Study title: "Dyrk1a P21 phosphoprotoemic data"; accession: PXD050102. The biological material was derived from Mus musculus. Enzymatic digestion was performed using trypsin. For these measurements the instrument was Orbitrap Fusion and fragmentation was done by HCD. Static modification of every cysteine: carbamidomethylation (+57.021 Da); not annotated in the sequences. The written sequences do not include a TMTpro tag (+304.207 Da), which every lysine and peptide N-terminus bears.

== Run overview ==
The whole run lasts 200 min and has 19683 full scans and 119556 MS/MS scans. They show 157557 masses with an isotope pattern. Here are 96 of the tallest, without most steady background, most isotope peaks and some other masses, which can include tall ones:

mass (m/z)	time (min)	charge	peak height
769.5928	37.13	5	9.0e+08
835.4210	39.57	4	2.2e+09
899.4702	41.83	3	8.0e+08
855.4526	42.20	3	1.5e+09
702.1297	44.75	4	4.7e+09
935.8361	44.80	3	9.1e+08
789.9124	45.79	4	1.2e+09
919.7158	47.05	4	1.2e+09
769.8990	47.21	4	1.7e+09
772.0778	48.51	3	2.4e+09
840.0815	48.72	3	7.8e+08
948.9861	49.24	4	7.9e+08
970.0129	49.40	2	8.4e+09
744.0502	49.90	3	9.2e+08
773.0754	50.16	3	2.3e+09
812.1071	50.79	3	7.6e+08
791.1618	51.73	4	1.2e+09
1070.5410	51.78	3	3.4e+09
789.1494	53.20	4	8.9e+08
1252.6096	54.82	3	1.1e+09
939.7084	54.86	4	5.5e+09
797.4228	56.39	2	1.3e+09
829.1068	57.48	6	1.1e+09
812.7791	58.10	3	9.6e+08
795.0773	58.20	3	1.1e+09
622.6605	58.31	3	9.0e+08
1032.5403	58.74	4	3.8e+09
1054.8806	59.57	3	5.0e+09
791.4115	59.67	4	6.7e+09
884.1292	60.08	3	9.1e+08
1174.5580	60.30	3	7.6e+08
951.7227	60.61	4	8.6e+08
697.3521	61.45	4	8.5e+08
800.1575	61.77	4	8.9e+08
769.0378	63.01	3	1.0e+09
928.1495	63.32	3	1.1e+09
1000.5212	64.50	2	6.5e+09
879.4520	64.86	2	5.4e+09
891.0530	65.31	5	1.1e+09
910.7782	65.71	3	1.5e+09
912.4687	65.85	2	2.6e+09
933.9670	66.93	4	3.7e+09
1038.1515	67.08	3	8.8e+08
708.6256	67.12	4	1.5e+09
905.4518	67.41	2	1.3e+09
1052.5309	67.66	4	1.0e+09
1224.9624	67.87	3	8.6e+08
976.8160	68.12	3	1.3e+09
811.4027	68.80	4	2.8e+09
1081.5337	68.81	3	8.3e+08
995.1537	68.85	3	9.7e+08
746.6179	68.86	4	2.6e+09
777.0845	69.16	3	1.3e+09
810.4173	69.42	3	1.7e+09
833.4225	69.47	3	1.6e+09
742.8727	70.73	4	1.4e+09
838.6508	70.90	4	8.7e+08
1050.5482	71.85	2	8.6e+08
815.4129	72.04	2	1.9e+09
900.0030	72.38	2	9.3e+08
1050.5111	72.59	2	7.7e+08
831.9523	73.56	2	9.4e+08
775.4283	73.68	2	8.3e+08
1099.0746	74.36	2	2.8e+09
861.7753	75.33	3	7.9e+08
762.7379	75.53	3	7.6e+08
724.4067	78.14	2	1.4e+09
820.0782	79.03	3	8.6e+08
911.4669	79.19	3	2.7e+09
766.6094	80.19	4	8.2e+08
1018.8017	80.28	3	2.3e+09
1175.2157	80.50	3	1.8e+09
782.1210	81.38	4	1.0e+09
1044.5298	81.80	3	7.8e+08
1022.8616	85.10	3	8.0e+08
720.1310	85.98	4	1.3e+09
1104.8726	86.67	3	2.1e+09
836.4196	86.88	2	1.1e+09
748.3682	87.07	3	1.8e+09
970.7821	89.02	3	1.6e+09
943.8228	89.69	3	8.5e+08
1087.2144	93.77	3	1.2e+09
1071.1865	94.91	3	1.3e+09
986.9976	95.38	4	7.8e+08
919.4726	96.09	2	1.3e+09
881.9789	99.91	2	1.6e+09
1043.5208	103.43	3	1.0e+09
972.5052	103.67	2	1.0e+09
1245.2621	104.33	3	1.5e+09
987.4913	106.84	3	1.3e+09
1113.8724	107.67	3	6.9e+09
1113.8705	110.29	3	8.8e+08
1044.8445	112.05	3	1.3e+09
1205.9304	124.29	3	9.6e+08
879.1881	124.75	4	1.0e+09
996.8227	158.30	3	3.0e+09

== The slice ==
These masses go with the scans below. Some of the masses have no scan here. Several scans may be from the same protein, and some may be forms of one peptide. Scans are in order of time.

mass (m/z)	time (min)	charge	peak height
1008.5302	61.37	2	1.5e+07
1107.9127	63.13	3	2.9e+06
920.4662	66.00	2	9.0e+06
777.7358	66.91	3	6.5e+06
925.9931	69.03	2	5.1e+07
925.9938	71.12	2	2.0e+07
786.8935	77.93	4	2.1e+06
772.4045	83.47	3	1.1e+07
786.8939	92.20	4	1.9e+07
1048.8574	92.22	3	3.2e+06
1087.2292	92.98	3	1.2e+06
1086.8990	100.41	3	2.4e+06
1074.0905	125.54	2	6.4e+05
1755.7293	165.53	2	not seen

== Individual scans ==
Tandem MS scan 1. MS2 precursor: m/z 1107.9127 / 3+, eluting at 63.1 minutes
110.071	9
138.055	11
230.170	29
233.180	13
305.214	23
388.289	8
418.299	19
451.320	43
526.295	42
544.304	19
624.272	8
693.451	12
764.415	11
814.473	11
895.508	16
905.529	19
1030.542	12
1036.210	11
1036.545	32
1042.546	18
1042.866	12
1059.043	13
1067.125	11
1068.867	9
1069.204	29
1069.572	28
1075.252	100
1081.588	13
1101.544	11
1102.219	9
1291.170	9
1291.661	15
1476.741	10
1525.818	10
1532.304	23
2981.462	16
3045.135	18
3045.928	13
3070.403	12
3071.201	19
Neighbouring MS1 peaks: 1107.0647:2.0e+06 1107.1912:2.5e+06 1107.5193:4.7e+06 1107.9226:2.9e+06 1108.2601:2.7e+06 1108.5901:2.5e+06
Peptide matches:
#1 LSS[Phospho]GSEEDKKEEDSDEIK	speculative
#2 LSSGS[Phospho]EEDKKEEDSDEIK	speculative
#3 LS[Phospho]SGSEEDKKEEDSDEIK	speculative
Source protein: Cysteine and histidine-rich domain-containing protein 1 (Chordc1, Q9D1P4)
Fragment matches for the first candidate: 1075.252 -> precursor-H3PO4³⁺, 451.320 -> y1, 305.214 -> whole tag, 418.299 -> b1, 895.508 -> y5, 693.451 -> y3, 1067.125 -> y10²⁺, 1102.219 -> precursor-NH3³⁺

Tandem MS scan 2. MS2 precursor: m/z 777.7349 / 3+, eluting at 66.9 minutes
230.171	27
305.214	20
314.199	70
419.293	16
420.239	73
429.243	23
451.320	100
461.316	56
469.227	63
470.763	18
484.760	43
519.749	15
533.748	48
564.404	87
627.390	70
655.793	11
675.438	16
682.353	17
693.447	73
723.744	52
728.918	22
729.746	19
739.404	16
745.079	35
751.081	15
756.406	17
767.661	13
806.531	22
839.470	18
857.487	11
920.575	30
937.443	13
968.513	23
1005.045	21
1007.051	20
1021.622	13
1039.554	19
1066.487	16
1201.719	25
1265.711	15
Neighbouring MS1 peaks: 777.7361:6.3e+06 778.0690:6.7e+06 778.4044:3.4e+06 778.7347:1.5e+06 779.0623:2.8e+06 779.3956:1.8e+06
Peptide matches:
#1 RPS[Phospho]PDEPM[Oxidation]TNLELK	firm
Source protein: Cysteine and histidine-rich domain-containing protein 1 (Chordc1, Q9D1P4)
Fragment matches: 451.320 -> y1, 564.404 -> y2, 693.447 -> y3, 420.239 -> b5-H3PO4²⁺, 314.199 -> b3-H3PO4²⁺, 627.390 -> b3-H3PO4, 469.227 -> b5²⁺, 461.316 -> b1, 533.748 -> b6²⁺, 484.760 -> b6-H3PO4²⁺, 745.079 -> precursor-H3PO4³⁺, 920.575 -> y5, 1201.719 -> y8-CH4SO, 968.513 -> b6-H3PO4, 806.531 -> y4, 305.214 -> whole tag, 839.470 -> b5-H3PO4, 756.406 -> precursor-CH4SO³⁺, 675.438 -> y3-H2O, 1066.487 -> b6, 1265.711 -> y8, 937.443 -> b5, 1021.622 -> y6, 655.793 -> b8²⁺

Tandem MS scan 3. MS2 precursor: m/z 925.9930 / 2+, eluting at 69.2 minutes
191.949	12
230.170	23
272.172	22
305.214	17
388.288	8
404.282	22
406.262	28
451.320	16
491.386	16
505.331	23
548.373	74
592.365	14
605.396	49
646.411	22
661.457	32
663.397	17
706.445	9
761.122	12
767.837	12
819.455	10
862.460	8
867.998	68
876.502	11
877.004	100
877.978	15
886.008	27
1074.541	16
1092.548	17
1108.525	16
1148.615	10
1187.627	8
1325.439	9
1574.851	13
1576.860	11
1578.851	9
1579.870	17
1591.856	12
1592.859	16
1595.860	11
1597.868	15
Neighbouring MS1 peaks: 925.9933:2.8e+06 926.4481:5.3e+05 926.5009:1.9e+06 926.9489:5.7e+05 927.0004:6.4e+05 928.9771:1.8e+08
Peptide matches:
#1 TVSASS[Phospho]TGDLPK	tentative
#2 TVSAS[Phospho]STGDLPK	tentative
#3 TVSASST[Phospho]GDLPK	speculative
Source protein: SRSF protein kinase 2 (Srpk2, O54781)
Fragment matches for the first candidate: 877.004 -> precursor-H3PO4²⁺, 548.373 -> y2, 661.457 -> y3, 406.262 -> b1, 505.331 -> b2, 305.214 -> whole tag, 663.397 -> b4, 1092.548 -> b9-H3PO4, 451.320 -> y1, 592.365 -> b3, 819.455 -> b6-H3PO4

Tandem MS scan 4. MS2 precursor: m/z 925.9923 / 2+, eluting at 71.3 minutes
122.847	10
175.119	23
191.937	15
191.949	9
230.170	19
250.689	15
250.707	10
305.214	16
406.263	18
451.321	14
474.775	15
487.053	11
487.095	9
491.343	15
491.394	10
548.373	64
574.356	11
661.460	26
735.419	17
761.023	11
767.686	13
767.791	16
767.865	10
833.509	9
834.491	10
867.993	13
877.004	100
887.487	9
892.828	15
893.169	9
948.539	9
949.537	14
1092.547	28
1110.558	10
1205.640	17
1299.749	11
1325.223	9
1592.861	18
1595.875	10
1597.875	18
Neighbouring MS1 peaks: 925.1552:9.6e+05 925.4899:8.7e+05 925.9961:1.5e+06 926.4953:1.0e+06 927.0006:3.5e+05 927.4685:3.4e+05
Peptide matches:
#1 TVS[Phospho]ASSTGDLPK	fair
#2 TVSAS[Phospho]STGDLPK	speculative
#3 TVSASS[Phospho]TGDLPK	speculative
Source protein: SRSF protein kinase 2 (Srpk2, O54781)
Fragment matches for the first candidate: 877.004 -> precursor-H3PO4²⁺, 548.373 -> y2, 1092.547 -> b9-H3PO4, 661.460 -> y3, 406.263 -> b1, 1205.640 -> b10-H3PO4, 305.214 -> whole tag, 451.321 -> y1, 574.356 -> b3-H3PO4, 833.509 -> y5

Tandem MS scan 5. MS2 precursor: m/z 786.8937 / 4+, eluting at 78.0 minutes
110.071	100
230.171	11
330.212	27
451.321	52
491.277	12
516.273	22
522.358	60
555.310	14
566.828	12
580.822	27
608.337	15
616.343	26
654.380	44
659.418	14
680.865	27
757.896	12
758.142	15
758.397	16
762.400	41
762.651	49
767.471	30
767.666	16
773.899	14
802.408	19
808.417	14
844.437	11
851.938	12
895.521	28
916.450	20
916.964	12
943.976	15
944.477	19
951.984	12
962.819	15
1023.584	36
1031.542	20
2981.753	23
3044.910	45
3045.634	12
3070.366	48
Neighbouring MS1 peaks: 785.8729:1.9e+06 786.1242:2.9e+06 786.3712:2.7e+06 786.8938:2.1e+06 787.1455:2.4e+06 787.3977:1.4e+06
Peptide matches:
#1 YSVLQQHAEADGVEALDS[Phospho]TSHAK	fair
#2 YSVLQQHAEADGVEALDSTS[Phospho]HAK	speculative
#3 YSVLQQHAEADGVEALDST[Phospho]SHAK	speculative
Source protein: Sortilin (Sort1, Q6PHU5)
Fragment matches for the first candidate: 110.071 -> imm(H), 522.358 -> y2, 451.321 -> y1, 762.651 -> precursor-H3PO4⁴⁺ isotope, 654.380 -> b3, 762.400 -> precursor-H3PO4⁴⁺, 1023.584 -> b6, 767.471 -> b4, 895.521 -> b5, 680.865 -> b9²⁺, 580.822 -> b7²⁺, 330.212 -> y3²⁺, 616.343 -> b8²⁺, 516.273 -> y7-H3PO4²⁺, 1031.542 -> y7-H3PO4, 944.477 -> y16-H3PO4²⁺ isotope, 802.408 -> b12²⁺, 608.337 -> y9-H3PO4²⁺, 943.976 -> y16-H3PO4²⁺, 773.899 -> b11²⁺, 808.417 -> y13-H3PO4²⁺, 659.418 -> y3, 555.310 -> b2, 951.984 -> b15²⁺, 851.938 -> b13²⁺

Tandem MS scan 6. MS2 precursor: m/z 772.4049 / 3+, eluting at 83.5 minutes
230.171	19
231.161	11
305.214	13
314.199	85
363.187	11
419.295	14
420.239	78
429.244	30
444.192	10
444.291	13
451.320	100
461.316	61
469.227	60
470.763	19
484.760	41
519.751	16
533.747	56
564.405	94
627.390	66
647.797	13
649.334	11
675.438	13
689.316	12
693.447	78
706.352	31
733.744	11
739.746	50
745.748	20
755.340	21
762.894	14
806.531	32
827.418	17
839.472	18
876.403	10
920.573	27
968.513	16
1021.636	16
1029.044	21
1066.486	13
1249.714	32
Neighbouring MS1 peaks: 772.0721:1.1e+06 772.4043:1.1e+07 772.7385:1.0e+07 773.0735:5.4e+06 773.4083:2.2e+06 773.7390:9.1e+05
Against scan 2, the neutral mass is about 15.99 Da lighter. Recurring here: scan 2's b5²⁺, b6, b6²⁺, y1, y2, y3, y4 and y5. Moved by the same mass, divided by the ion's charge: that scan's b8²⁺ to 647.797, y8 to 1249.714.
Peptide matches:
#1 RPS[Phospho]PDEPMTNLELK	firm
Source protein: Cysteine and histidine-rich domain-containing protein 1 (Chordc1, Q9D1P4)
Fragment matches: 451.320 -> y1, 564.405 -> y2, 314.199 -> b3-H3PO4²⁺, 420.239 -> b5-H3PO4²⁺, 693.447 -> y3, 627.390 -> b3-H3PO4, 461.316 -> b1, 469.227 -> b5²⁺, 533.747 -> b6²⁺, 739.746 -> precursor-H3PO4³⁺, 484.760 -> b6-H3PO4²⁺, 1249.714 -> y8, 806.531 -> y4, 706.352 -> b10-H3PO4²⁺, 920.573 -> y5, 755.340 -> b10²⁺, 839.472 -> b5-H3PO4, 827.418 -> b12-H3PO4²⁺, 968.513 -> b6-H3PO4, 762.894 -> b11-H3PO4²⁺, 675.438 -> y3-H2O, 647.797 -> b8²⁺, 1066.486 -> b6, 305.214 -> whole tag, 689.316 -> b9-H2O²⁺, 231.161 -> b1²⁺, 363.187 -> b3²⁺, 649.334 -> b9-H3PO4²⁺, 444.192 -> int PMTN, 876.403 -> b12²⁺

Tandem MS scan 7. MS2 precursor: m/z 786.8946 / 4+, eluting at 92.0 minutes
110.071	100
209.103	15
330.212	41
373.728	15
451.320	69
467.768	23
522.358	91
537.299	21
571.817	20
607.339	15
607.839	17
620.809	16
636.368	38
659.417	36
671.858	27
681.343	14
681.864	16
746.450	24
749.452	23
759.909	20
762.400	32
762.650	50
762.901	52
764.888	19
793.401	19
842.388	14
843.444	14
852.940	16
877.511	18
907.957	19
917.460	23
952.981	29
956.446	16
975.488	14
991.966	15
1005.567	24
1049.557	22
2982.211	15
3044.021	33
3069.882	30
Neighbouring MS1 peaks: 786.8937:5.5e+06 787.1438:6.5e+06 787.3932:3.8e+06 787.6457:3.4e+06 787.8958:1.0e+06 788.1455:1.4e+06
Peptide matches:
#1 YS[Phospho]VLQQHAEADGVEALDSTSHAK	firm
Source protein: Sortilin (Sort1, Q6PHU5)
Fragment matches: 110.071 -> imm(H), 522.358 -> y2, 451.320 -> y1, 762.901 -> precursor-H3PO4⁴⁺ 2nd isotope, 762.650 -> precursor-H3PO4⁴⁺ isotope, 330.212 -> y3²⁺, 636.368 -> b3-H3PO4, 659.417 -> y3, 762.400 -> precursor-H3PO4⁴⁺, 952.981 -> y16²⁺, 671.858 -> b9-H3PO4²⁺, 746.450 -> y4, 1005.567 -> b6-H3PO4, 749.452 -> b4-H3PO4, 467.768 -> y6²⁺, 917.460 -> y15²⁺, 1049.557 -> y7, 537.299 -> b2-H3PO4, 759.909 -> y12²⁺, 571.817 -> b7-H3PO4²⁺, 764.888 -> b11-H3PO4²⁺, 793.401 -> b12-H3PO4²⁺, 877.511 -> b5-H3PO4, 607.839 -> b8-H3PO4²⁺ isotope, 681.864 -> y10²⁺, 620.809 -> b7²⁺, 956.446 -> b14²⁺, 852.940 -> y14²⁺, 209.103 -> int HA, 373.728 -> y4²⁺, 607.339 -> b8-H3PO4²⁺, 991.966 -> b15²⁺, 842.388 -> b12²⁺, 681.343 -> y17³⁺, 975.488 -> b5

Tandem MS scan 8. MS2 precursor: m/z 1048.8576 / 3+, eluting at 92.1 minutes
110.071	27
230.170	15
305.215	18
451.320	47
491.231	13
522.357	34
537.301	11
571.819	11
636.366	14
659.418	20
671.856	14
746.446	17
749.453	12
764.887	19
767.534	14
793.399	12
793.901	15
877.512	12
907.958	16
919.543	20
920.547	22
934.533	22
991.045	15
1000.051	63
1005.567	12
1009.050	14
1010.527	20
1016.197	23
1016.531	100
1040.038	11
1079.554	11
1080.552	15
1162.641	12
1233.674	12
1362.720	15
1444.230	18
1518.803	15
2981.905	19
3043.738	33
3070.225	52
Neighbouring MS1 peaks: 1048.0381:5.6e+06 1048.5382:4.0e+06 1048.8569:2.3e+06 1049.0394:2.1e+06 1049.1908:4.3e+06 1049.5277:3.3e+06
The same neutral mass as scan 7, at another charge and at about the same time. The peaks in common include scan 7's y1, y2, y3 and y4.
Peptide matches:
#1 YS[Phospho]VLQQHAEADGVEALDSTSHAK	firm
Source protein: Sortilin (Sort1, Q6PHU5)
Fragment matches: 451.320 -> y1, 522.357 -> y2, 110.071 -> imm(H), 1016.197 -> precursor-H3PO4³⁺, 934.533 -> y6, 659.418 -> y3, 764.887 -> b11-H3PO4²⁺, 305.215 -> whole tag, 746.446 -> y4, 1362.720 -> y10, 793.901 -> b12-H3PO4²⁺ isotope, 1518.803 -> y12, 636.366 -> b3-H3PO4, 671.856 -> b9-H3PO4²⁺, 1005.567 -> b6-H3PO4, 793.399 -> b12-H3PO4²⁺, 877.512 -> b5-H3PO4, 749.453 -> b4-H3PO4, 1233.674 -> y9, 1162.641 -> y8, 537.301 -> b2-H3PO4, 571.819 -> b7-H3PO4²⁺

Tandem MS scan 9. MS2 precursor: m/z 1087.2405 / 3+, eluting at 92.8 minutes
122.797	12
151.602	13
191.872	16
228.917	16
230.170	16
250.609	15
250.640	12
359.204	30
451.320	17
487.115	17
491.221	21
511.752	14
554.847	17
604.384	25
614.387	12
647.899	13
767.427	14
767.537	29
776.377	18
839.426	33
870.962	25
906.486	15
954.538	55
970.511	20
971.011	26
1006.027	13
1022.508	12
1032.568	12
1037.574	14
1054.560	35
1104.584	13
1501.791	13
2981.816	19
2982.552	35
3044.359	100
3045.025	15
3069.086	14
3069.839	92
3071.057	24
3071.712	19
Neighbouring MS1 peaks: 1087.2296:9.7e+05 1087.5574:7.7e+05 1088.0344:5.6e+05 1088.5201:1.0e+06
Peptide matches:
#1 KEELVSSEDDAQALT[Phospho]PVTQGLPSR selected as M+1	good
Source protein: E3 ubiquitin-protein ligase BRE1B (Rnf40, Q3U319)
Fragment matches: 954.538 -> y9, 359.204 -> y3, 971.011 -> b12²⁺ isotope, 604.384 -> b5²⁺, 870.962 -> b10²⁺, 970.511 -> b12²⁺, 554.847 -> b4²⁺, 906.486 -> b11²⁺, 1037.574 -> y10-H3PO4, 1006.027 -> b13²⁺, 647.899 -> b6²⁺

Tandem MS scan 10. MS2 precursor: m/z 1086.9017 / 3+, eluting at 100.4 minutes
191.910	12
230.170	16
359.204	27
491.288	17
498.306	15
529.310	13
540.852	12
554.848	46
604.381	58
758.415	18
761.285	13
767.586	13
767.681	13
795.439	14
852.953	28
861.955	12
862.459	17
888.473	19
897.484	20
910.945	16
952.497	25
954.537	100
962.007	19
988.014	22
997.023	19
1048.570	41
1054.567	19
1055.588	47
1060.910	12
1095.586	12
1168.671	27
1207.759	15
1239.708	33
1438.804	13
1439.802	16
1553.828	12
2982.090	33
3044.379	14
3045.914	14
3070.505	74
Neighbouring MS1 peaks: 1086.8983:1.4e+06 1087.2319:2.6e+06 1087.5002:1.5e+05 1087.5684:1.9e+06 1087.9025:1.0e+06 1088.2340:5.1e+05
Peptide matches:
#1 KEELVSS[Phospho]EDDAQALTPVTQGLPSR	tentative
#2 KEELVS[Phospho]SEDDAQALTPVTQGLPSR	tentative
Source protein: E3 ubiquitin-protein ligase BRE1B (Rnf40, Q3U319)
Fragment matches for the first candidate: 954.537 -> y9, 604.381 -> b5²⁺, 1055.588 -> y10, 554.848 -> b4²⁺, 1239.708 -> y12, 1168.671 -> y11, 359.204 -> y3, 897.484 -> b11-H3PO4²⁺, 997.023 -> b13-H3PO4²⁺, 758.415 -> y7, 862.459 -> b10-H3PO4²⁺ isotope, 910.945 -> b10²⁺, 1439.802 -> y14 isotope, 1207.759 -> b5, 498.306 -> b3²⁺, 529.310 -> y5, 1438.804 -> y14, 861.955 -> b10-H3PO4²⁺, 1553.828 -> y15

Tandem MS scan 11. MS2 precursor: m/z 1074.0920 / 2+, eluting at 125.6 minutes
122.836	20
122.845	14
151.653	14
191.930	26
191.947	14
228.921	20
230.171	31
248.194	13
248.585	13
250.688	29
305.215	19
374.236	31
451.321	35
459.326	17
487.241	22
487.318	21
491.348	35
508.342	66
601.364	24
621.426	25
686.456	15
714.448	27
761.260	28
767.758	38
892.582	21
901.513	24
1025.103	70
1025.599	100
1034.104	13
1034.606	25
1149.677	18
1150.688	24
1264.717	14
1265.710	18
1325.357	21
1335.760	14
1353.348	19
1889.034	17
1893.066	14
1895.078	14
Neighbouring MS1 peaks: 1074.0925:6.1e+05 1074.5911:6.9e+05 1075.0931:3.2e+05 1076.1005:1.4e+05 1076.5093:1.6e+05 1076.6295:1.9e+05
Peptide matches:
#1 S[Phospho]LNIADQEGTLLGK	firm
Source protein: SURP and G-patch domain-containing protein 2 (Sugp2, Q8CH09)
Fragment matches: 1025.599 -> precursor-H3PO4²⁺ isotope, 1025.103 -> precursor-H3PO4²⁺, 508.342 -> y2, 451.321 -> y1, 714.448 -> b4-H3PO4, 621.426 -> y3, 1150.688 -> y8 isotope, 601.364 -> b3-H3PO4, 487.318 -> b2-H3PO4, 892.582 -> y6, 305.215 -> whole tag, 1265.710 -> y9 isotope, 1149.677 -> y8, 1335.760 -> y10, 1264.717 -> y9

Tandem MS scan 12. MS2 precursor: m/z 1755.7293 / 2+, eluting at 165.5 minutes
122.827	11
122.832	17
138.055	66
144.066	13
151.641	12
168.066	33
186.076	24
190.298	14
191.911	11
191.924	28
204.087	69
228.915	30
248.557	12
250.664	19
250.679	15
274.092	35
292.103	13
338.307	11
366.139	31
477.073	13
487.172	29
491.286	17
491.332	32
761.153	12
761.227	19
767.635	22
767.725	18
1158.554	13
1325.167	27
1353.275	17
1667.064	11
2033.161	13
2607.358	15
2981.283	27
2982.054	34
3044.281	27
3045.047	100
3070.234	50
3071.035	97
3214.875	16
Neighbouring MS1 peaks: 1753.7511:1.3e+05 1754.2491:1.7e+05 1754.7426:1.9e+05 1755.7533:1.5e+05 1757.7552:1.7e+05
Peptide matches: no peptide assigned

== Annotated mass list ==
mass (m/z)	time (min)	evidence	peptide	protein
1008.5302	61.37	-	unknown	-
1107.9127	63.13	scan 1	LSS[Phospho]GSEEDKKEEDSDEIK (site uncertain)	Chordc1
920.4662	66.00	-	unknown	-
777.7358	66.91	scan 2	RPS[Phospho]PDEPM[Oxidation]TNLELK	Chordc1
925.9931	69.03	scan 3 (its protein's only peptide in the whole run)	TVSASS[Phospho]TGDLPK (site uncertain)	Srpk2 (rests on one peptide)
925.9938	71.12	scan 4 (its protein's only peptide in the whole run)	TVS[Phospho]ASSTGDLPK (site uncertain)	Srpk2 (rests on one peptide)
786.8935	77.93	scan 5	YSVLQQHAEADGVEALDS[Phospho]TSHAK (site uncertain)	Sort1
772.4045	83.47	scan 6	RPS[Phospho]PDEPMTNLELK	Chordc1
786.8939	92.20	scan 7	YS[Phospho]VLQQHAEADGVEALDSTSHAK	Sort1
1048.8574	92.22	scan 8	YS[Phospho]VLQQHAEADGVEALDSTSHAK	Sort1
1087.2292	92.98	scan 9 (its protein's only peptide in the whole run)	KEELVSSEDDAQALT[Phospho]PVTQGLPSR selected as M+1	Rnf40 (rests on one peptide)
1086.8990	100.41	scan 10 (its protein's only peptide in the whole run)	KEELVSS[Phospho]EDDAQALTPVTQGLPSR (site uncertain)	Rnf40 (rests on one peptide)
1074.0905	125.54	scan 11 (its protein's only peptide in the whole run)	S[Phospho]LNIADQEGTLLGK	Sugp2 (rests on one peptide)
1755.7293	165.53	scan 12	unknown	-

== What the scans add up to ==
- Scans 1, 2 and 6: 2 peptides of Cysteine and histidine-rich domain-containing protein 1 (Chordc1, Q9D1P4). These scans cover residues 108-121 and 135-152 of its 331 residues.